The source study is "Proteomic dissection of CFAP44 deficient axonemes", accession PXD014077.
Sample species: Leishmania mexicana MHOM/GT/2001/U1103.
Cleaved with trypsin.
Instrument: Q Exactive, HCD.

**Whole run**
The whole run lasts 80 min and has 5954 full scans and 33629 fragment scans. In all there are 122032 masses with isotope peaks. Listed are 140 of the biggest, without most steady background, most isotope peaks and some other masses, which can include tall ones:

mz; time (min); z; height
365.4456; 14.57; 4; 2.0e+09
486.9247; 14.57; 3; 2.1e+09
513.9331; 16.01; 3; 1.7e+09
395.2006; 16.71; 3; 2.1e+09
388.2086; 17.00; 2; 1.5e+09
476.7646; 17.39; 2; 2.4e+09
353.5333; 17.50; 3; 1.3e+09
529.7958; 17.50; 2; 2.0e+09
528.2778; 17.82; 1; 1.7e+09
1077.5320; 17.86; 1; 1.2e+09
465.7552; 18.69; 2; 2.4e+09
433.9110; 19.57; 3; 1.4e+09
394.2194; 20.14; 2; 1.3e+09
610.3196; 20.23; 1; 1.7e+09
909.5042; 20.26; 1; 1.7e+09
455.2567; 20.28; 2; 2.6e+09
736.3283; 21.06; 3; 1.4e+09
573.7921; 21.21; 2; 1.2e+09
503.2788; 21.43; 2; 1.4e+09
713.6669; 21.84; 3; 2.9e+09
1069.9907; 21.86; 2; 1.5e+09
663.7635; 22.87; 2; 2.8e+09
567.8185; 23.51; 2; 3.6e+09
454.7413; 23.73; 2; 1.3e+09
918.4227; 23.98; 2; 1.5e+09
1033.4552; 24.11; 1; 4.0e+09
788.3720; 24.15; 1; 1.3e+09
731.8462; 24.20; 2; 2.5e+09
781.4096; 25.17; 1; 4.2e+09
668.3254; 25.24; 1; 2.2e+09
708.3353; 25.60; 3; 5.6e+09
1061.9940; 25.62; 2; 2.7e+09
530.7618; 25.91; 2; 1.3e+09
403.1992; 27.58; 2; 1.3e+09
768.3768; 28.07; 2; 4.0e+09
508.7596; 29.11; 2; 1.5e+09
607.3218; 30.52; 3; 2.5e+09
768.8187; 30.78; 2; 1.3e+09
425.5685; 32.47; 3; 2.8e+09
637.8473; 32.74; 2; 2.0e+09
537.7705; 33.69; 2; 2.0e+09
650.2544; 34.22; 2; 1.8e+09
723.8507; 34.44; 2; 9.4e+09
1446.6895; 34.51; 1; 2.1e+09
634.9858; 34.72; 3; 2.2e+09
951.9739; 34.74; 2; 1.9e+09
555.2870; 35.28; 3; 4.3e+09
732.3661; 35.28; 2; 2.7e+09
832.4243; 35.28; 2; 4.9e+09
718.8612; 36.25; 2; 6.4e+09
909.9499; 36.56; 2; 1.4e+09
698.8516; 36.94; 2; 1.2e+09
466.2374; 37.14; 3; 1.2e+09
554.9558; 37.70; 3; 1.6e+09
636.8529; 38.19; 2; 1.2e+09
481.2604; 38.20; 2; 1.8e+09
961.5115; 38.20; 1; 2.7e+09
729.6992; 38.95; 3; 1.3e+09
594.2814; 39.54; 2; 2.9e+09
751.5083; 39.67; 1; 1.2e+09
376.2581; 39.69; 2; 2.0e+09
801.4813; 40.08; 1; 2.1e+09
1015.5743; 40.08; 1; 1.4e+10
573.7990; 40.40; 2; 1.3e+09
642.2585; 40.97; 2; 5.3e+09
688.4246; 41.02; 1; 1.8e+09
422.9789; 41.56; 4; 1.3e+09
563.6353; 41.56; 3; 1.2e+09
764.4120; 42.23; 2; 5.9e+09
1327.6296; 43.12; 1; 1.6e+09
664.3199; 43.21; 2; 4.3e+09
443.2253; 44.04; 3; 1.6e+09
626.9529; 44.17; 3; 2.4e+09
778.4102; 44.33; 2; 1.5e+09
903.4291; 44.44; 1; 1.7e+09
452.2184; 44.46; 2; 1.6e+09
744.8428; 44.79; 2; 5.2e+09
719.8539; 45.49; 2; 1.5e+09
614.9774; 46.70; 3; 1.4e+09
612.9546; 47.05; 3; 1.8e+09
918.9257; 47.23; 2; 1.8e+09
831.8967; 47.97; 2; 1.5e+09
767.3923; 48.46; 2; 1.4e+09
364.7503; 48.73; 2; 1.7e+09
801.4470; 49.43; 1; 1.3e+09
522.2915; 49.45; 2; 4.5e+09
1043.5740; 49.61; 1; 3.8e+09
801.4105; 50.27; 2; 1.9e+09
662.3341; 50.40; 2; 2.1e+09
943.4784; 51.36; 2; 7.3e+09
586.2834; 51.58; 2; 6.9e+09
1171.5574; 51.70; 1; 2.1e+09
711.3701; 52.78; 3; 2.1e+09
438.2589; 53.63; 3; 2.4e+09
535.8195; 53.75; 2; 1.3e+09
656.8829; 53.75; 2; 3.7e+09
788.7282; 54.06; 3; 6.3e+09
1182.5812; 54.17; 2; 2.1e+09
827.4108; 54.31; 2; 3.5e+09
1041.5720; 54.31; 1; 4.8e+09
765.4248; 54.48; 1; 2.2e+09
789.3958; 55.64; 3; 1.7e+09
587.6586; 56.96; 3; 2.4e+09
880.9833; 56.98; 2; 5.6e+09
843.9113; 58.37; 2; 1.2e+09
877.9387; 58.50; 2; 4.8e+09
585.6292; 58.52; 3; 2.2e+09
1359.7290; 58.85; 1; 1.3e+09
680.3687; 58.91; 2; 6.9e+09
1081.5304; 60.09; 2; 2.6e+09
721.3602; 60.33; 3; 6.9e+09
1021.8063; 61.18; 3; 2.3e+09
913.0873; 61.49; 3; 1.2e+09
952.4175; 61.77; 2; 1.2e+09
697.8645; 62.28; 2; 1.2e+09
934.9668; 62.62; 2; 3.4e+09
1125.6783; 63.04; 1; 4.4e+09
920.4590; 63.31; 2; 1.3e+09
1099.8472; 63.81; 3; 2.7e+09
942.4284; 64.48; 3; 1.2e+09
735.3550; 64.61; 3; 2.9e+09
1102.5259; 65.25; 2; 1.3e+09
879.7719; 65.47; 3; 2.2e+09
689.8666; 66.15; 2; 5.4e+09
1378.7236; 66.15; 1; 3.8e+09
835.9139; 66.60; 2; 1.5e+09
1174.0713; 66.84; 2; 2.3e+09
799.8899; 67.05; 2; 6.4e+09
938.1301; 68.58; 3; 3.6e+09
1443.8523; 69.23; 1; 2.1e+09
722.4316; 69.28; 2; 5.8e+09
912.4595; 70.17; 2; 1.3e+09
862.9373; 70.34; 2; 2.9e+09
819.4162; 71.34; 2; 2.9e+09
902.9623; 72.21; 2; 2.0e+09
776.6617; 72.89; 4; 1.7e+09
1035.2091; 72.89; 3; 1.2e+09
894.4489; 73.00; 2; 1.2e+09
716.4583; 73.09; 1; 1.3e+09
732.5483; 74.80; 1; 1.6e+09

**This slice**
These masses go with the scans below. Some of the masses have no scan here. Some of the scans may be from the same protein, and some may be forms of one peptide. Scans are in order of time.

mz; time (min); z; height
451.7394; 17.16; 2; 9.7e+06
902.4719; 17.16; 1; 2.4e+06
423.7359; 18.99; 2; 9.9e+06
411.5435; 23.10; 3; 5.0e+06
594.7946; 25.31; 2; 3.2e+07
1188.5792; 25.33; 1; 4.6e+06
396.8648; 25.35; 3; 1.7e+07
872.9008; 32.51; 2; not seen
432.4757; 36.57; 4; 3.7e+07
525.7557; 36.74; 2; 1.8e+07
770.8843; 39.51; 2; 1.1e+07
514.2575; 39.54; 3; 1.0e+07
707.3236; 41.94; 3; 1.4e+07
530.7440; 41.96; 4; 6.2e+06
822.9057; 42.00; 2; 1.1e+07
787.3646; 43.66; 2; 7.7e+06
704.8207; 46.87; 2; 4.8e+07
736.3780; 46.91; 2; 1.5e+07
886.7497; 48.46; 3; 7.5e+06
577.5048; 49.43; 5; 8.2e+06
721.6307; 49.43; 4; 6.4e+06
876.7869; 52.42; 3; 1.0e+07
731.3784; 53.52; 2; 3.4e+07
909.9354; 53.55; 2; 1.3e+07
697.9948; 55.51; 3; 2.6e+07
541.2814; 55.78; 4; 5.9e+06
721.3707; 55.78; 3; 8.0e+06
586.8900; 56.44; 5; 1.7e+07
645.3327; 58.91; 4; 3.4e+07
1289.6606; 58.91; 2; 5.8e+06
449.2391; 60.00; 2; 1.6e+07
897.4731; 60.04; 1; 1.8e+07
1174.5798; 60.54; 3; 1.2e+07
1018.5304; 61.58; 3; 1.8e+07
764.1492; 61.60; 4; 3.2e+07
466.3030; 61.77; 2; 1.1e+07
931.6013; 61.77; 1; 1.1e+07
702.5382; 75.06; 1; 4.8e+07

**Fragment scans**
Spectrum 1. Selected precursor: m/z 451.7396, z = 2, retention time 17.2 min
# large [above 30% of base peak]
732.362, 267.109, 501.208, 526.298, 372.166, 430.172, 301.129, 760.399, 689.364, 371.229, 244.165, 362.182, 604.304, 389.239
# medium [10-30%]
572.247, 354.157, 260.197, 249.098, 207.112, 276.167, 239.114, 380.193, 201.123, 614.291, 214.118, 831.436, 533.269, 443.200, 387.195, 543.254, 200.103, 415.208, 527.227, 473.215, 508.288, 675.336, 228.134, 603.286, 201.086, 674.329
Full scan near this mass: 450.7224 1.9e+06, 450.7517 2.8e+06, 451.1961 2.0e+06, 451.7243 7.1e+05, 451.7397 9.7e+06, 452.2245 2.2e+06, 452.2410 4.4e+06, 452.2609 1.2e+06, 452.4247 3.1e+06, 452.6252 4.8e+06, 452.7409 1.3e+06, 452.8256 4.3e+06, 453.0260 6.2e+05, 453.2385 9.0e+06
Explained peaks: {"214.118": "b3", "260.197": "y2", "362.182": "internal HEL-H2O", "371.229": "y3-H2O", "372.166": "internal AYH", "380.193": "internal HEL", "389.239": "y3", "430.172": "internal YHE", "443.200": "internal AAYH", "501.208": "internal AYHE", "508.288": "y4-H2O", "526.298": "y4", "543.254": "internal YHEL", "689.364": "y5", "760.399": "y6", "831.436": "y7"}
Interpretation: AAAYHELK
Confidence: secure, 99%
Protein: Uncharacterized protein (LMXM_34_4880, E9B716)

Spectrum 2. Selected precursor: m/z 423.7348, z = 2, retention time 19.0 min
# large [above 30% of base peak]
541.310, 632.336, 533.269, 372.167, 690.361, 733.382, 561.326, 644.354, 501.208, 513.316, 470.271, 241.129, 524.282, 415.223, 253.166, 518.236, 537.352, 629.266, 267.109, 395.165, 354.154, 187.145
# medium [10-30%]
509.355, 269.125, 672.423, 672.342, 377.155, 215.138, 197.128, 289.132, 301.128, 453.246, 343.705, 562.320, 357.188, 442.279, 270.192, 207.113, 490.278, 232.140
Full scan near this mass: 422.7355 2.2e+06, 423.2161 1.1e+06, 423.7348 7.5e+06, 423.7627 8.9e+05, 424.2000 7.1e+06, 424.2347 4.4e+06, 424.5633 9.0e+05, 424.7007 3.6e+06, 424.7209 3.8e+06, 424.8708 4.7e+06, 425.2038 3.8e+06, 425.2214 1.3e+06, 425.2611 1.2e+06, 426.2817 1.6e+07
Explained peaks: {"269.125": "b2-NH3", "289.132": "y2-NH3", "357.188": "b3", "415.223": "precursor-NH3++", "442.279": "a4", "453.246": "b4-NH3", "470.271": "b4", "490.278": "y4", "513.316": "a5", "524.282": "b5-NH3", "541.310": "b5", "561.326": "y5", "644.354": "a6", "672.342": "b6", "690.361": "y6"}
Interpretation: REALAMR
Confidence: secure, 99%
Protein: Uncharacterized protein (LMXM_26_2250, E9AYK5)

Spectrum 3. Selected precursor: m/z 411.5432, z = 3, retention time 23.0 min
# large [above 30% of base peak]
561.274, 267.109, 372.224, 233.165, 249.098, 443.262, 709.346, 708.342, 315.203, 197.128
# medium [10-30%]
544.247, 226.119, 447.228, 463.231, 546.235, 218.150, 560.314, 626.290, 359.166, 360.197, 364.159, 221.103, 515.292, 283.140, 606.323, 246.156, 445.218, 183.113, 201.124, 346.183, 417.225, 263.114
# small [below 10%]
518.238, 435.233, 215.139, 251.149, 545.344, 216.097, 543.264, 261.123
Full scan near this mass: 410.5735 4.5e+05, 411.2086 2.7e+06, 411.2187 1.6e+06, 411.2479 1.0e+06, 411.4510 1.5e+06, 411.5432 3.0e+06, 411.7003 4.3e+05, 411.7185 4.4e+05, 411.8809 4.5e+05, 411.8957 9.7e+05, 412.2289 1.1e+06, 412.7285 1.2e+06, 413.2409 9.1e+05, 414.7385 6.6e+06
Explained peaks: {"201.124": "y2-NH3", "218.150": "y2", "226.119": "internal AGP", "249.098": "b2-H2O", "267.109": "b2", "315.203": "y3", "364.159": "b3", "372.224": "y4", "435.233": "a4", "443.262": "y5", "445.218": "b4-H2O", "463.231": "b4", "543.264": "b10++", "606.323": "y6", "626.290": "b5"}
Interpretation: EHPVYYAGPAK as its M+1 isotope
Confidence: secure, 99%
Protein: fumarate hydratase (LMXM_24_0320, E9AWM1)

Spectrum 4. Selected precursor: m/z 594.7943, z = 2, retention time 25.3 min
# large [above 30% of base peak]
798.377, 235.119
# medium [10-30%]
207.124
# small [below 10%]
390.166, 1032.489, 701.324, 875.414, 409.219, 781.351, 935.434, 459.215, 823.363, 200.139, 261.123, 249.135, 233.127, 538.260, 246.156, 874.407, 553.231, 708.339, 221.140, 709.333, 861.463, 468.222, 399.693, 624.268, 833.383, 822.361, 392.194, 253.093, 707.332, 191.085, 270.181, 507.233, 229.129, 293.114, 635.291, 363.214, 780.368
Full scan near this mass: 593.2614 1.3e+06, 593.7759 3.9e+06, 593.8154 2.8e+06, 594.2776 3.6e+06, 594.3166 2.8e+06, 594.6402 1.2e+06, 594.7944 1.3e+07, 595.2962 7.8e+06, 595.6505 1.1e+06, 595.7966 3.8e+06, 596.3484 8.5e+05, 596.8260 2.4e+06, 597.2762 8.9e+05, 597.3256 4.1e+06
Explained peaks: {"207.124": "internal PH-CO", "229.129": "y2-NH3", "233.127": "internal PY-CO", "235.119": "internal PH", "246.156": "y2", "261.123": "internal PY", "293.114": "internal YE", "390.166": "internal PYE", "392.194": "y3-NH3", "399.693": "y6++", "409.219": "y3", "459.215": "y7-H2O++", "468.222": "y7++", "538.260": "y4", "553.231": "internal PYEY", "624.268": "internal PYEYA", "701.324": "y5", "780.368": "b7", "781.351": "y6-NH3", "798.377": "y6", "935.434": "y7", "1032.489": "y8"}
Interpretation: GVPHPYEYAR
Confidence: secure, 99%
Protein: Uncharacterized protein (LMXM_34_4880, E9B716)

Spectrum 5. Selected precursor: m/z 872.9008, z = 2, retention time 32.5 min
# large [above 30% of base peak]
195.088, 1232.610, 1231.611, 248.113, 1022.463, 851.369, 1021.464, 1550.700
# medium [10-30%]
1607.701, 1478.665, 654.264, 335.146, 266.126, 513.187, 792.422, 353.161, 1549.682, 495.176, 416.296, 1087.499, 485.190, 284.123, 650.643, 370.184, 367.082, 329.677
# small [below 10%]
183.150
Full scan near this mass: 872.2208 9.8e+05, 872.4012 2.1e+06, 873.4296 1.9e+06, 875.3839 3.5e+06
Explained peaks: {"195.088": "b2", "248.113": "b3-H2O", "266.126": "b3", "335.146": "b4-H2O", "353.161": "b4", "485.190": "a5", "495.176": "b5-H2O", "513.187": "b5", "851.369": "y8", "1021.464": "y10", "1022.463": "y10 iso1", "1231.611": "y12", "1232.610": "y12 iso1", "1478.665": "y14"}
Interpretation: HGASC(+57.02)PIGIGVSC(+57.02)SADR as its M+1 isotope
Confidence: probable, 90%
Protein: fumarate hydratase (LMXM_24_0320, E9AWM1)

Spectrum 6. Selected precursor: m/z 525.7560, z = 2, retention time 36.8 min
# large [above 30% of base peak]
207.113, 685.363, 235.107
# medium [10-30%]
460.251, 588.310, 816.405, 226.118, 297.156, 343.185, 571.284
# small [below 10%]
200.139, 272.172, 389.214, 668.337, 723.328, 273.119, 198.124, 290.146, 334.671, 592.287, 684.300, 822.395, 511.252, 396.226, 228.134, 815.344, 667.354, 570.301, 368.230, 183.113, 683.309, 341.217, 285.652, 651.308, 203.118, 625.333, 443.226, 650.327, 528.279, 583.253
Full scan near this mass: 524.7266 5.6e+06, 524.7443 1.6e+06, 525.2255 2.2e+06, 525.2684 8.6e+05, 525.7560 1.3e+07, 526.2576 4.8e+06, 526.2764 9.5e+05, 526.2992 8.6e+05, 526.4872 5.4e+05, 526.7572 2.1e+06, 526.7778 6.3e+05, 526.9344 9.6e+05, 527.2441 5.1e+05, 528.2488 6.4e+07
Explained peaks: {"198.124": "internal PQ-CO", "207.113": "a2", "226.118": "internal PQ", "235.107": "b2", "273.119": "y2-NH3", "285.652": "y5-H2O++", "290.146": "y2", "297.156": "internal PQA", "334.671": "y6-NH3++", "343.185": "y6++", "389.214": "y3", "396.226": "internal PQAV", "443.226": "y4-NH3", "460.251": "y4", "511.252": "internal PQAVD", "570.301": "y5-H2O", "571.284": "y5-NH3", "588.310": "y5", "667.354": "y6-H2O", "668.337": "y6-NH3", "685.363": "y6", "816.405": "y7"}
Interpretation: SFMPQAVDR
Confidence: secure, 99%
Protein: Uncharacterized protein (LMXM_34_4880, E9B716)

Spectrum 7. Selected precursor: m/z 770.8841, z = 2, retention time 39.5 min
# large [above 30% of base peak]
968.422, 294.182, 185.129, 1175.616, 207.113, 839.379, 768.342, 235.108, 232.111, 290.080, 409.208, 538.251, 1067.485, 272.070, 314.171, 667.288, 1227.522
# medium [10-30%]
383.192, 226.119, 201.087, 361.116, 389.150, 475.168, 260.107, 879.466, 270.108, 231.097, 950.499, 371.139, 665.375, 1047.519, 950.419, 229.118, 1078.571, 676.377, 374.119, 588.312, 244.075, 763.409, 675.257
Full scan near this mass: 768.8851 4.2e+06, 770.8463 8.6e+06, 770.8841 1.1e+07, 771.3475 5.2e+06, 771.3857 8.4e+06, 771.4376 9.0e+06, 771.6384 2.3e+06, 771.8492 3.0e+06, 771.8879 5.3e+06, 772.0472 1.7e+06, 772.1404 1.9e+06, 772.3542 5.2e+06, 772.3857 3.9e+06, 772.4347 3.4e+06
Compared with scan 6, this peptide measures about 490.26 Da heavier. Recurring here: that scan's b2. Moved by the same mass, divided by the ion's charge: scan 6's y3 to 879.466 (y7 here), y4 to 950.499 (y8 here), y5 to 1078.571 (y9 here), y6 to 1175.616 (y10 here), y6++ to 588.312 (y10++ here).
Explained peaks: {"207.113": "a2", "235.108": "b2", "588.312": "y10++", "665.375": "y5", "879.466": "y7", "950.499": "y8", "1078.571": "y9", "1175.616": "y10"}
Interpretation: SFMPQAVDRYAQK
Confidence: secure, 99%
Protein: Uncharacterized protein (LMXM_34_4880, E9B716)
Probably co-isolated: LAEC(+57.02)VEATEEDFK (2+), giving b2 185.129, y2 294.182, b3 314.171, y3 409.208, y4 538.251, y5 667.288, y6 768.342, y7 839.379, y8 968.422, y9 1067.485, y10 1227.522

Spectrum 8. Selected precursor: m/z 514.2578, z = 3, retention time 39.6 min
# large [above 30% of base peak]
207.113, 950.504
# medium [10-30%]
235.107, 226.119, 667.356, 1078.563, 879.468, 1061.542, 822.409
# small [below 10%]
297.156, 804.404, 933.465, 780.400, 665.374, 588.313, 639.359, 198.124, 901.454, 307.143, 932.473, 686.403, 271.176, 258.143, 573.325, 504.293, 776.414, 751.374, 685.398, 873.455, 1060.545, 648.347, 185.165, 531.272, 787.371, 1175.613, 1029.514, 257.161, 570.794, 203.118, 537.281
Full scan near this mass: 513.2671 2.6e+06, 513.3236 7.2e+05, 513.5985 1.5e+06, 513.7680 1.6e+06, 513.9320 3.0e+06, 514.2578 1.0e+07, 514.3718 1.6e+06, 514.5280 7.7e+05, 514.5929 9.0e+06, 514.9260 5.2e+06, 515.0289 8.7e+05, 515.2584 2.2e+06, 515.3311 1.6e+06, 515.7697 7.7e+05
The same neutral mass as scan 7, at another charge and at about the same time. Shared peaks include that scan's b2, y5, y7, y8, y9, y10 and y10++.
Explained peaks: {"198.124": "internal PQ-CO", "207.113": "a2", "226.119": "internal PQ", "235.107": "b2", "257.161": "y2-H2O", "258.143": "y2-NH3", "297.156": "internal PQA", "531.272": "y9-NH3++", "588.313": "y10++", "648.347": "y5-NH3", "665.374": "y5", "667.356": "internal PQAVDR", "780.400": "y6", "879.468": "y7", "950.504": "y8", "1060.545": "y9-H2O", "1061.542": "y9-NH3", "1078.563": "y9", "1175.613": "y10"}
Interpretation: SFMPQAVDRYAQK
Confidence: secure, 99%
Protein: Uncharacterized protein (LMXM_34_4880, E9B716)

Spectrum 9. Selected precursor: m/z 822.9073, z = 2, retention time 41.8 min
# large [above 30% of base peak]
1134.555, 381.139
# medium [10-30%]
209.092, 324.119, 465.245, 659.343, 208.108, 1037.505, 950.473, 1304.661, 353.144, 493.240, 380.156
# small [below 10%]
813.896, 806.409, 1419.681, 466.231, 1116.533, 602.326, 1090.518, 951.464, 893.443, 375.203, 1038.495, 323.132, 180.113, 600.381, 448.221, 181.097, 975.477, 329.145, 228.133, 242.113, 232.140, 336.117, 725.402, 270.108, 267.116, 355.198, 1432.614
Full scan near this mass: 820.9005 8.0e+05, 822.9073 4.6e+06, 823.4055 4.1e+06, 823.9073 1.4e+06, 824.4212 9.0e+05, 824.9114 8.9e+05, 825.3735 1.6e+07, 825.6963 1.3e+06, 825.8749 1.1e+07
Explained peaks: {"208.108": "b2-H2O", "209.092": "b2-NH3", "232.140": "y2", "242.113": "internal PSG", "270.108": "internal PDG", "323.132": "b3-H2O", "324.119": "b3-NH3", "329.145": "internal PSGS", "355.198": "internal GLPS", "380.156": "b4-H2O", "381.139": "b4-NH3", "493.240": "b5-H2O", "602.326": "y6", "659.343": "y7", "806.409": "y8", "813.896": "precursor-H2O++", "893.443": "y9", "950.473": "y10", "1037.505": "y11", "1116.533": "y12-H2O", "1134.555": "y12", "1304.661": "y14", "1419.681": "y15"}
Interpretation: QPDGLPSGSFGPTTAGR
Confidence: secure, 99%
Protein: fumarate hydratase (LMXM_24_0320, E9AWM1)

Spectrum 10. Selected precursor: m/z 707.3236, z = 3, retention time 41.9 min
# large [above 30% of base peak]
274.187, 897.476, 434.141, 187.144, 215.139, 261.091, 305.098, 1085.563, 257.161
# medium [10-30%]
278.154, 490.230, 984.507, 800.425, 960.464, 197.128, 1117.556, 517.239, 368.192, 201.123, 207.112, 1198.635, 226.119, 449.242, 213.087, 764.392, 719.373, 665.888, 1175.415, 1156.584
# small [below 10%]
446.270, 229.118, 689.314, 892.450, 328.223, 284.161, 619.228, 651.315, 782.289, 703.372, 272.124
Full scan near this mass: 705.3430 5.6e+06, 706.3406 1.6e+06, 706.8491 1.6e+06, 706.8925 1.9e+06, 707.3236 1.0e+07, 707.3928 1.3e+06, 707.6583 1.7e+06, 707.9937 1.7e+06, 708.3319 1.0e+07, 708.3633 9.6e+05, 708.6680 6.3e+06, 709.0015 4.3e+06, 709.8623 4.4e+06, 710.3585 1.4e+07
Explained peaks: {"207.112": "a2", "278.154": "y2", "490.230": "y4", "619.228": "b5", "719.373": "y6", "782.289": "b6", "1175.415": "b9"}
Interpretation: YASC(+57.02)HYYDDLITKPDMK
Confidence: probable, 90%
Protein: fumarate hydratase (LMXM_24_0320, E9AWM1)

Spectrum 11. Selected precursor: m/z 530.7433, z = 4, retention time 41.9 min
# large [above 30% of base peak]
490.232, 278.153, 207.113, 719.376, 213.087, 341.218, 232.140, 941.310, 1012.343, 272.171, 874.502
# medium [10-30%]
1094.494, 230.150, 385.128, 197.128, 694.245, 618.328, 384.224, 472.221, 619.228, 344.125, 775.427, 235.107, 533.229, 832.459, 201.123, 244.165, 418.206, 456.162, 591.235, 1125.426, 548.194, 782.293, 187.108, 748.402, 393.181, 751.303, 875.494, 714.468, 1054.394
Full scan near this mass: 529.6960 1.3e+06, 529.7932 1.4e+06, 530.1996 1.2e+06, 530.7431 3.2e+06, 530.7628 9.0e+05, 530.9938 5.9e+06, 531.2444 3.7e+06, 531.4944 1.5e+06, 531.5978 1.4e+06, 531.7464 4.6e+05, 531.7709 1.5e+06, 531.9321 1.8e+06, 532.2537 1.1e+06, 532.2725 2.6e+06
Same neutral mass as scan 10, at another charge and at about the same time. Shared peaks include that scan's b5, b6, y2, y4 and y6.
Explained peaks: {"207.113": "a2", "213.087": "internal PD", "230.150": "internal TK", "235.107": "b2", "278.153": "y2", "344.125": "internal PDM", "385.128": "internal SC(+57.02)H", "393.181": "y3", "456.162": "internal ASC(+57.02)H", "472.221": "y4-H2O", "490.232": "y4", "548.194": "internal SC(+57.02)HY", "591.235": "a5", "618.328": "y5", "619.228": "b5", "719.376": "y6", "782.293": "b6", "832.459": "y7"}
Interpretation: YASC(+57.02)HYYDDLITKPDMK
Confidence: secure, 99%
Protein: fumarate hydratase (LMXM_24_0320, E9AWM1)

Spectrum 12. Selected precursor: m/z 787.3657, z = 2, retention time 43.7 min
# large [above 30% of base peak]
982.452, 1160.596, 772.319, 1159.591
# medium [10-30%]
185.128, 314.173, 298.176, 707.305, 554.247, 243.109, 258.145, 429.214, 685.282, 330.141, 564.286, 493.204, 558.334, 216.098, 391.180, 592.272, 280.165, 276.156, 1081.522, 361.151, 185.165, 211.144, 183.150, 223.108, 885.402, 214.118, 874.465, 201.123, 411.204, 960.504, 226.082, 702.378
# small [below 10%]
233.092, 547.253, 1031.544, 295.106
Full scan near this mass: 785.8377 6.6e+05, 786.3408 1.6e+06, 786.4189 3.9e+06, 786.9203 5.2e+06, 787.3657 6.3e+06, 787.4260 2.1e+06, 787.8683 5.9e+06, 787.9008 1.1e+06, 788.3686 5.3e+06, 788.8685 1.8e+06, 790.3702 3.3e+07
Explained peaks: {"183.150": "internal PL-CO", "201.123": "internal LS", "211.144": "internal PL", "214.118": "internal NV", "216.098": "internal SQ", "223.108": "a2", "233.092": "b2-H2O", "243.109": "internal QN", "258.145": "y2-H2O", "276.156": "y2", "280.165": "internal PLS-H2O", "298.176": "internal PLS", "330.141": "internal SQN", "361.151": "b3-H2O", "391.180": "y3", "429.214": "internal PLSM", "493.204": "b4", "554.247": "y4", "592.272": "b5", "685.282": "y5", "707.305": "internal PLSMYD", "772.319": "y6", "885.402": "y7", "982.452": "y8", "1081.522": "y9"}
Interpretation: YSQNVPLSMYDEK
Confidence: secure, 99%
Protein: fumarate hydratase (LMXM_24_0320, E9AWM1)
Probably co-isolated: ALEVPSTATPSEITR (2+), giving b2 185.128, b3 314.173, y6 702.378, y8 874.465, y11 1159.591

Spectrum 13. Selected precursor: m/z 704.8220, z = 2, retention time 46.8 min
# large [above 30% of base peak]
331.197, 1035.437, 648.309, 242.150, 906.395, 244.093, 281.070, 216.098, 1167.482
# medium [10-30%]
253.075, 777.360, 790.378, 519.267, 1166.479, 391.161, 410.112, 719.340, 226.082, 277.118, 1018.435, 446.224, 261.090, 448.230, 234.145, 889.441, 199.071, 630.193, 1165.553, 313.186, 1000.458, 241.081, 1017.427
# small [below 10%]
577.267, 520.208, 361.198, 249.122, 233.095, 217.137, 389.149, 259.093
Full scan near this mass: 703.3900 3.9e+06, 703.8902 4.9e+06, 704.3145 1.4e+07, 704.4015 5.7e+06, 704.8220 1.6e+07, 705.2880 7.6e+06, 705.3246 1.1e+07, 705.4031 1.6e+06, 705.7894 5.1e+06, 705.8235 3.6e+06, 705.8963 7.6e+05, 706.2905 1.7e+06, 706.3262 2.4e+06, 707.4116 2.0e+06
Explained peaks: {"216.098": "a2", "226.082": "b2-H2O", "234.145": "y2", "242.150": "internal VAA", "244.093": "b2", "249.122": "internal EF-CO", "277.118": "internal EF", "313.186": "y3-H2O", "331.197": "y3", "389.149": "internal AAMD", "391.161": "b3", "446.224": "y4", "520.208": "b4", "577.267": "y5", "648.309": "y6", "719.340": "y7", "790.378": "y8", "889.441": "y9", "1165.553": "y11"}
Interpretation: NEFEVAAAMDPSK
Confidence: secure, 99%
Protein: Uncharacterized protein (LMXM_34_4880, E9B716)

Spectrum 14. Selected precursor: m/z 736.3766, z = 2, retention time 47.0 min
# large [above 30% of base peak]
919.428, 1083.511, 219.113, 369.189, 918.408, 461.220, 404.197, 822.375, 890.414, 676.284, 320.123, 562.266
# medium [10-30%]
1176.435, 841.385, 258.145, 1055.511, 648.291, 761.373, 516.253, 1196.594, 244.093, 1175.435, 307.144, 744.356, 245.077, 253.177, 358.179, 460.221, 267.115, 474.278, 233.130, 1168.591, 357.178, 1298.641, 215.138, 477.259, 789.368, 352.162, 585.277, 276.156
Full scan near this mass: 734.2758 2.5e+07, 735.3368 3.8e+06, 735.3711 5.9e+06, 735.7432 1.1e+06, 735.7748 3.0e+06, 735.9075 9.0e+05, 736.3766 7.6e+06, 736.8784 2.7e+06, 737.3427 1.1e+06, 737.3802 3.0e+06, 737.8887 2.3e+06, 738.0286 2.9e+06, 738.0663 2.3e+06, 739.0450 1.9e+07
Explained peaks: {"258.145": "y2-H2O", "276.156": "y2", "841.385": "b7", "1055.511": "a9", "1083.511": "b9", "1196.594": "b10"}
Interpretation: TGYTFRDLELEK
Confidence: probable, 90%
Protein: fumarate hydratase (LMXM_24_0320, E9AWM1)

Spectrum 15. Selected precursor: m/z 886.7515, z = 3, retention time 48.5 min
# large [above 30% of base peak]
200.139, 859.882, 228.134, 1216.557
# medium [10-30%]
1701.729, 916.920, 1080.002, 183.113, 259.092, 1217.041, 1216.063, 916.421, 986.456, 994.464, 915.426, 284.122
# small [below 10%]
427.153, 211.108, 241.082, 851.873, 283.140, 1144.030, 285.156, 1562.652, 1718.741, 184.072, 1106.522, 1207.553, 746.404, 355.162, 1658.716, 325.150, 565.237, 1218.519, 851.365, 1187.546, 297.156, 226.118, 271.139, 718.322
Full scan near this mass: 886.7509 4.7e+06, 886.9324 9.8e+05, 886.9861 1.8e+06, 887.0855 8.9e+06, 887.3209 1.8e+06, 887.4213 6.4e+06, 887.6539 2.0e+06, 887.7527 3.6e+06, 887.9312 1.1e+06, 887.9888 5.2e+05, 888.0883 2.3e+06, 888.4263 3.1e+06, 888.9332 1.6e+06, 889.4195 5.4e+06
Explained peaks: {"200.139": "a2", "211.108": "b2-NH3", "228.134": "b2", "241.082": "internal EE-H2O", "259.092": "internal EE", "271.139": "internal NGV", "284.122": "internal PGE", "285.156": "b3", "355.162": "b4-NH3", "718.322": "y11++", "746.404": "y5", "851.365": "y14-NH3++", "851.873": "y14-NH3++ iso1", "859.882": "y14++", "916.421": "y15++", "916.920": "y15++ iso1", "994.464": "y17++", "1080.002": "y19++", "1106.522": "y8", "1144.030": "y21++", "1187.546": "y22++", "1207.553": "y23-NH3++", "1216.063": "y23++", "1216.557": "y23++ iso1", "1218.519": "y9-NH3", "1701.729": "y14-NH3", "1718.741": "y14"}
Interpretation: NIGSGAGNGVLPGEAEEAC(+57.02)EWTQRR
Confidence: probable, 90%
Protein: Uncharacterized protein (LMXM_26_2250, E9AYK5)

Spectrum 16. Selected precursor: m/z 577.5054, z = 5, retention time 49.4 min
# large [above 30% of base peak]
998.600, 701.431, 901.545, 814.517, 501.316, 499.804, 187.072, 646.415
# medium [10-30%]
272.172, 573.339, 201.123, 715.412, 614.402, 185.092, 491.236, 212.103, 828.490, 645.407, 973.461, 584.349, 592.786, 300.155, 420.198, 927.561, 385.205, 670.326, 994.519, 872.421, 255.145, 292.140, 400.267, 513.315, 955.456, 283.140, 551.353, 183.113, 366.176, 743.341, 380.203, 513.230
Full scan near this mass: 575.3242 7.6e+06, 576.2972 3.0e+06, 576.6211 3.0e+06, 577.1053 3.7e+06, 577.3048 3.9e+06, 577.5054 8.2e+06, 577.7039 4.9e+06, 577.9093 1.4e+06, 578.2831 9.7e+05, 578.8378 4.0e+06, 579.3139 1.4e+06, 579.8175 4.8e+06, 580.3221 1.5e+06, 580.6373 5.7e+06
Explained peaks: {"183.113": "internal SL-H2O", "185.092": "internal PS", "187.072": "internal GE", "201.123": "internal SL", "212.103": "internal PN", "255.145": "y2-NH3", "272.172": "y2", "283.140": "internal PNA", "292.140": "internal PGH", "300.155": "internal ELG", "385.205": "internal PSLS", "400.267": "y3", "420.198": "internal PGHQ", "491.236": "b5", "499.804": "y9++", "501.316": "y4", "513.230": "internal PNATE", "592.786": "b11++", "614.402": "y5", "701.431": "y6", "743.341": "b14++", "814.517": "y7", "872.421": "b8", "901.545": "y8", "955.456": "b9-H2O", "973.461": "b9", "998.600": "y9"}
Interpretation: APGHQPFHTPNATELGEVPSLSLTKPR as its M+2 isotope
Confidence: secure, 98%
Protein: Uncharacterized protein (LMXM_26_2250, E9AYK5)

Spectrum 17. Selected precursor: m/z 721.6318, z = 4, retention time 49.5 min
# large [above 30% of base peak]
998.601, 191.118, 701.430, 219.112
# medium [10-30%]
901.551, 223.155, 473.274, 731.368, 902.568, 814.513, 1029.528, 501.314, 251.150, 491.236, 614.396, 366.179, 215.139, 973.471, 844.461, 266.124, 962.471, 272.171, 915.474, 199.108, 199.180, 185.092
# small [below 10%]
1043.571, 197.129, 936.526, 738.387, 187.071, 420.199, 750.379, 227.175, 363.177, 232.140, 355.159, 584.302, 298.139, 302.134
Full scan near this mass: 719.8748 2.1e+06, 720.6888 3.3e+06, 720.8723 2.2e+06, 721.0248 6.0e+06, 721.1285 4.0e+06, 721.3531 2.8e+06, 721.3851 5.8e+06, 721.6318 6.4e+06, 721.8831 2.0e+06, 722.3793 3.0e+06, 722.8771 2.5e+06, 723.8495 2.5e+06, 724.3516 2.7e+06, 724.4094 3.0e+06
Explained peaks: {"272.171": "y2", "302.134": "internal ATE", "363.177": "b4", "420.199": "internal PGHQ", "491.236": "b5", "501.314": "y4", "614.396": "y5", "701.430": "y6", "814.513": "y7", "901.551": "y8", "973.471": "b9", "998.601": "y9"}
Interpretation: APGHQPFHTPNATELGEVPSLSLTKPR as its M+2 isotope
Confidence: probable, 85%
Protein: Uncharacterized protein (LMXM_26_2250, E9AYK5)

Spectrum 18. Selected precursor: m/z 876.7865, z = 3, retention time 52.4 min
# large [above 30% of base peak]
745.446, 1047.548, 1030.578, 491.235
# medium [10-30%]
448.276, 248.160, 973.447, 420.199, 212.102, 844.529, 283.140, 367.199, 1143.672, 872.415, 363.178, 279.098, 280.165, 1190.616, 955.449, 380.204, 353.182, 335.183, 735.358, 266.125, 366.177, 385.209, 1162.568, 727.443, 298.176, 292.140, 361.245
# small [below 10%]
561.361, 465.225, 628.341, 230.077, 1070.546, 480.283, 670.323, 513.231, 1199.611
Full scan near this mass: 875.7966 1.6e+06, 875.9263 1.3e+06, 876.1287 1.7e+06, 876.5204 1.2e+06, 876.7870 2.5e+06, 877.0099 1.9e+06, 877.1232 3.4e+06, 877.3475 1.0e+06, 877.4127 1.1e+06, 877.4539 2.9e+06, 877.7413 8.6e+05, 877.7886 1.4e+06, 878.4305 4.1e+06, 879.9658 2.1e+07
Explained peaks: {"212.102": "internal PN", "248.160": "y2", "266.125": "internal HQ", "280.165": "internal PSL-H2O", "283.140": "internal PNA", "292.140": "internal PGH", "298.176": "internal PSL", "335.183": "a4", "361.245": "y3", "363.178": "b4", "385.209": "internal PSLS", "420.199": "internal PGHQ", "448.276": "y4", "491.235": "b5", "513.231": "internal PNATE", "561.361": "y5", "628.341": "y12-NH3++", "735.358": "b7", "745.446": "y7", "872.415": "b8", "955.449": "b9-H2O", "1030.578": "y10", "1143.672": "y11"}
Interpretation: APGHQPFHTPNATELGEVPSLSLTK
Confidence: secure, 99%
Protein: Uncharacterized protein (LMXM_26_2250, E9AYK5)

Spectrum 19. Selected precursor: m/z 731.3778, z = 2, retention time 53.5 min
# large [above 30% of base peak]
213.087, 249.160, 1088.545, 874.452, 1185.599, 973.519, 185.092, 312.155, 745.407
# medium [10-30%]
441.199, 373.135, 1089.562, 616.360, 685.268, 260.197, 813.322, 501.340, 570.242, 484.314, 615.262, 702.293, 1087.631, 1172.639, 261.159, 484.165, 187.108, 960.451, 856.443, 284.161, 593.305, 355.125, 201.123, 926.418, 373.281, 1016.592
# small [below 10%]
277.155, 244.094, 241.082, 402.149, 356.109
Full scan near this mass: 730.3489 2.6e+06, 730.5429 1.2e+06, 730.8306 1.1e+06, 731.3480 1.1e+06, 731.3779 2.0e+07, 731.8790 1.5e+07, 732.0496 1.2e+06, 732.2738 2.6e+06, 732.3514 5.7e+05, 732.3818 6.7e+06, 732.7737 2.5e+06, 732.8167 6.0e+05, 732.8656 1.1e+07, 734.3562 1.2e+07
Explained peaks: {"185.092": "internal PD-CO", "213.087": "internal PD", "244.094": "internal DQ", "249.160": "a2", "260.197": "y2", "277.155": "b2", "312.155": "internal PDV", "355.125": "internal EDQ-H2O", "373.135": "internal EDQ", "373.281": "y3", "441.199": "internal PDVE", "484.314": "y4-NH3", "501.340": "y4", "570.242": "internal PDVEE", "593.305": "y10++", "616.360": "y5", "685.268": "internal PDVEED", "745.407": "y6", "856.443": "y7-H2O", "874.452": "y7", "973.519": "y8", "1088.545": "y9", "1185.599": "y10"}
Interpretation: YLPDVEEDQLLK
Confidence: secure, 99%
Protein: fumarate hydratase (LMXM_24_0320, E9AWM1)

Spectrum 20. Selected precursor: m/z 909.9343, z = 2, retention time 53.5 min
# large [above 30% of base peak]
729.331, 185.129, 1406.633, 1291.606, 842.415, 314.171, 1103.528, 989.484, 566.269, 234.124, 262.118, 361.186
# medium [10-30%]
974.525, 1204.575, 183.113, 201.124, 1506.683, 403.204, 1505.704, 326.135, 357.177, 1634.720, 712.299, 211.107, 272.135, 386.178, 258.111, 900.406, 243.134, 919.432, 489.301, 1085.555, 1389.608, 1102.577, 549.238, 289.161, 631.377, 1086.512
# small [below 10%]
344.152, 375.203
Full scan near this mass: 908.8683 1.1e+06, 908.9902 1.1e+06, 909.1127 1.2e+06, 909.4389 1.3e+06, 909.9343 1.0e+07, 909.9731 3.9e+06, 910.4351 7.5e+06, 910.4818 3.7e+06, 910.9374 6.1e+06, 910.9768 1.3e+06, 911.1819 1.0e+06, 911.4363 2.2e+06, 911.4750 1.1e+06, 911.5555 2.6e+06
Explained peaks: {"185.129": "b2", "243.134": "internal IE", "272.135": "y2-NH3", "289.161": "y2", "314.171": "b3", "375.203": "internal NFI", "386.178": "y3-NH3", "403.204": "y3", "549.238": "y4-NH3", "566.269": "y4", "712.299": "y5-NH3", "729.331": "y5", "842.415": "y6", "989.484": "y7", "1103.528": "y8", "1204.575": "y9", "1291.606": "y10", "1389.608": "y11-NH3", "1406.633": "y11", "1505.704": "y12"}
Interpretation: AIEVDSTNFIYYNNR
Confidence: secure, 99%
Protein: Uncharacterized protein (LMXM_34_4880, E9B716)
Probably co-isolated: NFVQEVQGGSAAAASAALK (2+), giving b2 262.118, b3 361.186, y5 489.301, y7 631.377, y12 974.525

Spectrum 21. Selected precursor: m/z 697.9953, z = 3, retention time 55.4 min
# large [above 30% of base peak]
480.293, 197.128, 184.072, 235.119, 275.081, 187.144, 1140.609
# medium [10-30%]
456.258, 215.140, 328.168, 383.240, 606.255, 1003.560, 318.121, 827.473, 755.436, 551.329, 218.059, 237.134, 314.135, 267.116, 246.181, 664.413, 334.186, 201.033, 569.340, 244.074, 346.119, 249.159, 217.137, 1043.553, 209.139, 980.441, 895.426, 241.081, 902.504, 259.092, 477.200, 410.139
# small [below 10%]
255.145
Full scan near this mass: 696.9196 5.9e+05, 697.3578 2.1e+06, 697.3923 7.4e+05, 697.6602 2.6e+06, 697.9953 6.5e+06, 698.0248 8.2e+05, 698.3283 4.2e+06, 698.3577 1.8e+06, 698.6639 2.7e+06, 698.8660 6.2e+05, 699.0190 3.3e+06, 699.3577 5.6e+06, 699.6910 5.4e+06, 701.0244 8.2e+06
Explained peaks: {"218.059": "b2", "246.181": "y2", "275.081": "b3", "314.135": "internal DPT", "318.121": "a4", "328.168": "internal PVM", "334.186": "internal PHV", "346.119": "b4", "383.240": "y3", "410.139": "internal MYD", "477.200": "internal YDPT", "480.293": "y4", "551.329": "y5", "606.255": "internal PVMYD", "664.413": "y6", "827.473": "y7", "1043.553": "y9", "1140.609": "y10"}
Interpretation: GC(+57.02)GAPVMYDPTDYLAPHVK as its M+1 isotope
Confidence: secure, 99%
Protein: Uncharacterized protein (LMXM_26_2250, E9AYK5)

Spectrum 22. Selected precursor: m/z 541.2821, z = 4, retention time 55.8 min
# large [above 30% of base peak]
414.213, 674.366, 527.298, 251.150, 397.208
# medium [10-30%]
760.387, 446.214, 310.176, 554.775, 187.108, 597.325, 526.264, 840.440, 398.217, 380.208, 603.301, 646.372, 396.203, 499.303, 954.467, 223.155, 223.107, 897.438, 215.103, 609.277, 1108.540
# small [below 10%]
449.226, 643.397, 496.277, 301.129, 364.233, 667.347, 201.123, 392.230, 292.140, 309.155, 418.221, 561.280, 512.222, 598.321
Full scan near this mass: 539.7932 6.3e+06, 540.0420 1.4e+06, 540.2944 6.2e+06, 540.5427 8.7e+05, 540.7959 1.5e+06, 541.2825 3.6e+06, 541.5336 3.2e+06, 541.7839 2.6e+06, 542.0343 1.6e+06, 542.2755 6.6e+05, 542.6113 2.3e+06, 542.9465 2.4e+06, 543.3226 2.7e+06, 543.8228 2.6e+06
Explained peaks: {"187.108": "internal SV", "201.123": "internal TV", "223.155": "internal LH-CO", "251.150": "internal LH", "292.140": "internal PGH", "301.129": "internal HY", "309.155": "internal PGPG", "310.176": "y2", "364.233": "internal LHL", "396.203": "b3-H2O", "397.208": "y3", "398.217": "internal HLF", "414.213": "b3", "446.214": "internal PGPGH", "449.226": "y7++", "496.277": "y4", "499.303": "a4", "526.264": "y9++", "527.298": "b4", "554.775": "y10++", "597.325": "y5", "603.301": "y11++", "609.277": "internal PGPGHY", "646.372": "a5", "674.366": "b5", "760.387": "y6", "840.440": "b7-H2O", "897.438": "y7", "954.467": "y8", "1108.540": "y10"}
Interpretation: YLHLFPSVPGPGHYTVSYK
Confidence: secure, 99%
Protein: Uncharacterized protein (LMXM_26_2250, E9AYK5)

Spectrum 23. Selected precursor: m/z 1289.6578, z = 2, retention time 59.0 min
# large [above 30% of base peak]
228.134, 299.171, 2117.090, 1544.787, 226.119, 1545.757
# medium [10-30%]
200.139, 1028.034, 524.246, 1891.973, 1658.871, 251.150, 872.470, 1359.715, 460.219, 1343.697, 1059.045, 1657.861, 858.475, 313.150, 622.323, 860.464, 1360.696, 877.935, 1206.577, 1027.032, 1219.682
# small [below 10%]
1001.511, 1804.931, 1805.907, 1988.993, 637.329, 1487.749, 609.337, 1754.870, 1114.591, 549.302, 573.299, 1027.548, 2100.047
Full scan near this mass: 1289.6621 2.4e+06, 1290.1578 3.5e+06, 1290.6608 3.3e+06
Explained peaks: {"200.139": "a2", "226.119": "internal PQ", "228.134": "b2", "251.150": "internal HI", "299.171": "b3", "313.150": "internal PQS", "460.219": "internal AYPQ", "573.299": "internal PQSFI", "622.323": "y5", "872.470": "y7", "1001.511": "y8", "1059.045": "y19++", "1114.591": "y9", "1343.697": "y11", "1487.749": "y13", "1544.787": "y14", "1657.861": "y15", "1658.871": "y15 iso1", "1804.931": "y16", "1891.973": "y17", "2100.047": "y19-NH3", "2117.090": "y19"}
Interpretation: NLAYPQSFIGGSTQLEHIRDFGK
Confidence: secure, 99%
Protein: Uncharacterized protein (LMXM_26_2250, E9AYK5)

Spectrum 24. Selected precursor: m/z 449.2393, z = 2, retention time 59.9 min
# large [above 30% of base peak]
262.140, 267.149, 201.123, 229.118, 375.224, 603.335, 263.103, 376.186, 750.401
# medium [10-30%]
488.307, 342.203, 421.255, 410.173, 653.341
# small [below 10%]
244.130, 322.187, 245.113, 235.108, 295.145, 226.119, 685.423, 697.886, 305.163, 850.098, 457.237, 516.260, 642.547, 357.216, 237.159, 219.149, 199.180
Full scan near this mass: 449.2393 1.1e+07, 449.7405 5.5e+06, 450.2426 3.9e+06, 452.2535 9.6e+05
Explained peaks: {"201.123": "internal DL-CO", "229.118": "internal DL", "235.108": "internal FD-CO", "244.130": "y2-H2O", "245.113": "y2-NH3", "262.140": "y2", "263.103": "internal FD", "267.149": "a2", "295.145": "b2", "342.203": "internal DLL", "357.216": "y3-H2O", "375.224": "y3", "376.186": "internal FDL", "410.173": "b3", "488.307": "y4", "603.335": "y5", "750.401": "y6"}
Interpretation: FFDLLDK
Confidence: secure, 99%
Protein: Uncharacterized protein (LMXM_34_4880, E9B716)

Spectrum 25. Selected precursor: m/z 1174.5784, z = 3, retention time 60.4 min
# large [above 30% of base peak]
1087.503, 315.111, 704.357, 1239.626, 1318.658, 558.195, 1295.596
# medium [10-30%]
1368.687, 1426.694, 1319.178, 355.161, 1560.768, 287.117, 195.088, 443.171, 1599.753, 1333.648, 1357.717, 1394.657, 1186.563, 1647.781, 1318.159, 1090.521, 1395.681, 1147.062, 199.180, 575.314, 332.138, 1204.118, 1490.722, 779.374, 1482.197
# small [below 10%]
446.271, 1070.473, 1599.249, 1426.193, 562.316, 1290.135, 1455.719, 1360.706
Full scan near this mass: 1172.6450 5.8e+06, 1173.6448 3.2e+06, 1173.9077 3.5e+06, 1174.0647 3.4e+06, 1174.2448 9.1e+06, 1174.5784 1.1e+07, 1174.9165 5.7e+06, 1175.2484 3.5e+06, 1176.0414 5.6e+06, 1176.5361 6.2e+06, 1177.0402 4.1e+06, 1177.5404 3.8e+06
Explained peaks: {"199.180": "a2", "315.111": "internal PGC(+57.02)", "446.271": "y4", "575.314": "y5", "704.357": "y6", "1070.473": "y10-NH3", "1087.503": "y10", "1090.521": "y20++", "1147.062": "y21++", "1186.563": "y11", "1318.159": "y25++", "1318.658": "y25++ iso1", "1333.648": "y12", "1368.687": "y26++", "1395.681": "b14-NH3", "1426.193": "y27++", "1426.694": "y27++ iso1", "1482.197": "y28-NH3++", "1490.722": "y28++", "1560.768": "y14", "1599.249": "y30++", "1599.753": "y30++ iso1", "1647.781": "y31++"}
Interpretation: LLPGC(+57.02)Q(+0.98)DTGTAIIAGYRGDQVFVPGNDEEAISR as its M+1 isotope
Confidence: probable, 85%
Close rivals: LLPGC(+57.02)QDTGTAIIAGYRGDQVFVPGNDEEAISR as its M+2 isotope (outside chance, 5%)
The extra dalton could be deamidation or an isotope peak.
Protein: fumarate hydratase (LMXM_24_0320, E9AWM1)

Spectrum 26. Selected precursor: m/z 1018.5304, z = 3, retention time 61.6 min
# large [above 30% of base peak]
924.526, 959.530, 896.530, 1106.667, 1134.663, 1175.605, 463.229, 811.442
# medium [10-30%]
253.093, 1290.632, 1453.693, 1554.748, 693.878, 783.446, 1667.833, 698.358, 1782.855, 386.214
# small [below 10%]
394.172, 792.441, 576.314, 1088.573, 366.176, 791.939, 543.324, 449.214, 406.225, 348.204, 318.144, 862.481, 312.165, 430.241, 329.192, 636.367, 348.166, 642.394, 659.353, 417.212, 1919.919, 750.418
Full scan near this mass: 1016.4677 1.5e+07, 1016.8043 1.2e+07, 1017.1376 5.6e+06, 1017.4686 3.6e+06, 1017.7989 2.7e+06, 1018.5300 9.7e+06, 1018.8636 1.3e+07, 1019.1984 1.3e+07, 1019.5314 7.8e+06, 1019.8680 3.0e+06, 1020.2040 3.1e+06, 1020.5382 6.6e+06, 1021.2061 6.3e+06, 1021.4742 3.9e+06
Explained peaks: {"253.093": "internal HD", "312.165": "y3-NH3", "318.144": "internal PGY", "329.192": "y3", "348.204": "internal PLH", "366.176": "internal LHD", "386.214": "b4", "406.225": "b8++", "417.212": "internal PGYV", "430.241": "y4", "463.229": "internal PLHD", "543.324": "y5", "576.314": "internal PLHDL", "636.367": "b12++", "642.394": "y6", "693.878": "b13++", "698.358": "b7", "750.418": "b14++", "783.446": "a8", "791.939": "b15-H2O++", "792.441": "b15-H2O++ iso1", "811.442": "b8", "862.481": "y8", "896.530": "a9", "924.526": "b9", "959.530": "y9", "1088.573": "y10", "1106.667": "a11", "1134.663": "b11", "1175.605": "y11", "1290.632": "y12", "1453.693": "y13", "1554.748": "y14", "1667.833": "y15", "1782.855": "y16", "1919.919": "y17"}
Interpretation: GTARPTNLLPLHDLTYDSEPGYVLTGPR
Confidence: secure, 99%
Protein: Uncharacterized protein (LMXM_26_2250, E9AYK5)

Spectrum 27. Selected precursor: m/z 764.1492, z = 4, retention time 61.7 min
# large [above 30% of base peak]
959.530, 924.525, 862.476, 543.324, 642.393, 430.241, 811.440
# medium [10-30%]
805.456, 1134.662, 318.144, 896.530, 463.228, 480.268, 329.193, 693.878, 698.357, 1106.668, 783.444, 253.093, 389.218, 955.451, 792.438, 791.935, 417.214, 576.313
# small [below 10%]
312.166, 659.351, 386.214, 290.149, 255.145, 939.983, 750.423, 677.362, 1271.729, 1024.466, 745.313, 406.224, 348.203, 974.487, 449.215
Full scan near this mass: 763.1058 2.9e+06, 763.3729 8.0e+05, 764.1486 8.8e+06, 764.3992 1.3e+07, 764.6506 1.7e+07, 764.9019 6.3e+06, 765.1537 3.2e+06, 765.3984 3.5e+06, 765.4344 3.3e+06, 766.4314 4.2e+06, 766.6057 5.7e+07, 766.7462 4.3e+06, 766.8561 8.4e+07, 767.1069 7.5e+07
Same neutral mass as scan 26, at another charge and at about the same time. Recurring here: scan 26's b13++, b14++, y3, y4, y5, y6, y8 and y9.
Explained peaks: {"253.093": "internal HD", "255.145": "y2-NH3", "312.166": "y3-NH3", "318.144": "internal PGY", "329.193": "y3", "348.203": "internal PLH", "386.214": "b4", "406.224": "b8++", "417.214": "internal PGYV", "430.241": "y4", "463.228": "internal PLHD", "480.268": "y9++", "543.324": "y5", "576.313": "internal PLHDL", "642.393": "y6", "677.362": "internal PLHDLT", "693.878": "b13++", "698.357": "b7", "750.423": "b14++", "783.444": "a8", "791.935": "b15-H2O++", "792.438": "b15-H2O++ iso1", "805.456": "y7", "811.440": "b8", "862.476": "y8", "896.530": "a9", "924.525": "b9", "939.983": "b17++", "959.530": "y9", "1106.668": "a11", "1134.662": "b11", "1271.729": "b12"}
Interpretation: GTARPTNLLPLHDLTYDSEPGYVLTGPR
Confidence: secure, 99%
Protein: Uncharacterized protein (LMXM_26_2250, E9AYK5)

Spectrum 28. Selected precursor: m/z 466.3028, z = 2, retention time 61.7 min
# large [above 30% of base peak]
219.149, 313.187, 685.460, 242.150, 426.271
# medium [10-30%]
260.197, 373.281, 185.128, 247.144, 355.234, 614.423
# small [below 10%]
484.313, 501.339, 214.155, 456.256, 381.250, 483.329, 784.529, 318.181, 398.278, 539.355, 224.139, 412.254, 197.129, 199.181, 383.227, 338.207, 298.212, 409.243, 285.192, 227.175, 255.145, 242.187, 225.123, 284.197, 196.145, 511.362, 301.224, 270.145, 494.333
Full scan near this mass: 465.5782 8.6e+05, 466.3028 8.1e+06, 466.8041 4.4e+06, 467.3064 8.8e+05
Explained peaks: {"185.128": "internal AL", "199.181": "internal LL-CO", "214.155": "internal LQ-CO", "219.149": "a2", "227.175": "internal LL", "242.150": "internal LQ", "242.187": "y2-H2O", "247.144": "b2", "260.197": "y2", "284.197": "internal VAL", "313.187": "internal ALQ", "318.181": "b3", "355.234": "internal LQL", "373.281": "y3", "412.254": "internal VALQ", "426.271": "internal ALQL", "483.329": "y4-H2O", "484.313": "y4-NH3", "501.339": "y4", "614.423": "y5", "685.460": "y6", "784.529": "y7"}
Interpretation: FVALQLLK
Confidence: secure, 99%
Protein: fumarate hydratase (LMXM_24_0320, E9AWM1)

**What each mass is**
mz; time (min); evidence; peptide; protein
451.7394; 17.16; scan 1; AAAYHELK; Uncharacterized protein (E9B716)
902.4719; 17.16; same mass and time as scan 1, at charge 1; AAAYHELK; Uncharacterized protein (E9B716)
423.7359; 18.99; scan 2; REALAMR; Uncharacterized protein (E9AYK5)
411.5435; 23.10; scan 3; EHPVYYAGPAK as its M+1 isotope; fumarate hydratase (E9AWM1)
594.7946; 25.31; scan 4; GVPHPYEYAR; Uncharacterized protein (E9B716)
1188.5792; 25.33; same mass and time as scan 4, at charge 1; GVPHPYEYAR; Uncharacterized protein (E9B716)
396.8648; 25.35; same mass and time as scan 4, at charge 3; GVPHPYEYAR; Uncharacterized protein (E9B716)
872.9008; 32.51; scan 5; HGASC(+57.02)PIGIGVSC(+57.02)SADR as its M+1 isotope; fumarate hydratase (E9AWM1)
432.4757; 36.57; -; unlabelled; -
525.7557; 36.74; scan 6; SFMPQAVDR; Uncharacterized protein (E9B716)
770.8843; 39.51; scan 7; SFMPQAVDRYAQK; Uncharacterized protein (E9B716)
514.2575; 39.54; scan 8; SFMPQAVDRYAQK; Uncharacterized protein (E9B716)
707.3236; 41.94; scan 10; YASC(+57.02)HYYDDLITKPDMK; fumarate hydratase (E9AWM1)
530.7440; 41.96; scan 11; YASC(+57.02)HYYDDLITKPDMK; fumarate hydratase (E9AWM1)
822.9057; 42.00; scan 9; QPDGLPSGSFGPTTAGR; fumarate hydratase (E9AWM1)
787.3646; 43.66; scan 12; YSQNVPLSMYDEK; fumarate hydratase (E9AWM1)
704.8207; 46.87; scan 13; NEFEVAAAMDPSK; Uncharacterized protein (E9B716)
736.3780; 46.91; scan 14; TGYTFRDLELEK; fumarate hydratase (E9AWM1)
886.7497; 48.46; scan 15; NIGSGAGNGVLPGEAEEAC(+57.02)EWTQRR; Uncharacterized protein (E9AYK5)
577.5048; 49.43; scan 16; APGHQPFHTPNATELGEVPSLSLTKPR as its M+2 isotope; Uncharacterized protein (E9AYK5)
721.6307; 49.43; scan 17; APGHQPFHTPNATELGEVPSLSLTKPR as its M+2 isotope; Uncharacterized protein (E9AYK5)
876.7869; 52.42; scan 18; APGHQPFHTPNATELGEVPSLSLTK; Uncharacterized protein (E9AYK5)
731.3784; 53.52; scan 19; YLPDVEEDQLLK; fumarate hydratase (E9AWM1)
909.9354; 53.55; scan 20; AIEVDSTNFIYYNNR; Uncharacterized protein (E9B716)
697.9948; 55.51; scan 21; GC(+57.02)GAPVMYDPTDYLAPHVK as its M+1 isotope; Uncharacterized protein (E9AYK5)
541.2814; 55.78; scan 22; YLHLFPSVPGPGHYTVSYK; Uncharacterized protein (E9AYK5)
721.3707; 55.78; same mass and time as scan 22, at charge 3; YLHLFPSVPGPGHYTVSYK; Uncharacterized protein (E9AYK5)
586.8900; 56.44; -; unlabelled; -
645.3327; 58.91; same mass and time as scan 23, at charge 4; NLAYPQSFIGGSTQLEHIRDFGK; Uncharacterized protein (E9AYK5)
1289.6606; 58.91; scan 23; NLAYPQSFIGGSTQLEHIRDFGK; Uncharacterized protein (E9AYK5)
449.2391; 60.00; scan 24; FFDLLDK; Uncharacterized protein (E9B716)
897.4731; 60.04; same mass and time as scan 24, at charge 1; FFDLLDK; Uncharacterized protein (E9B716)
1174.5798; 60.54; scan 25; LLPGC(+57.02)Q(+0.98)DTGTAIIAGYRGDQVFVPGNDEEAISR as its M+1 isotope; fumarate hydratase (E9AWM1)
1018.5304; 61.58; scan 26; GTARPTNLLPLHDLTYDSEPGYVLTGPR; Uncharacterized protein (E9AYK5)
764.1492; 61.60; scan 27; GTARPTNLLPLHDLTYDSEPGYVLTGPR; Uncharacterized protein (E9AYK5)
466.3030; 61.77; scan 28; FVALQLLK; fumarate hydratase (E9AWM1)
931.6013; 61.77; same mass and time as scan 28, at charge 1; FVALQLLK; fumarate hydratase (E9AWM1)
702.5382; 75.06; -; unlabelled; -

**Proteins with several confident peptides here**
- Scans 1, 4, 6, 7, 8, 13, 20 and 24: 7 peptides of Uncharacterized protein (LMXM_34_4880, E9B716). These scans cover residues 32-54, 94-106, 134-143 and 357-376 of its 382 residues.
- Scans 2, 15, 16, 17, 18, 21, 22, 23, 26 and 27: 8 peptides of Uncharacterized protein (LMXM_26_2250, E9AYK5). These scans cover residues 602-624, 631-662, 672-698, 708-735, 759-777 and 802-820 of its 823 residues.
- Scans 3, 5, 9, 10, 11, 12, 14, 19, 25 and 28: 9 peptides of fumarate hydratase (LMXM_24_0320, E9AWM1). These scans cover residues 94-101, 110-142, 155-167, 256-284, 316-332, 355-366 and 427-454 of its 549 residues.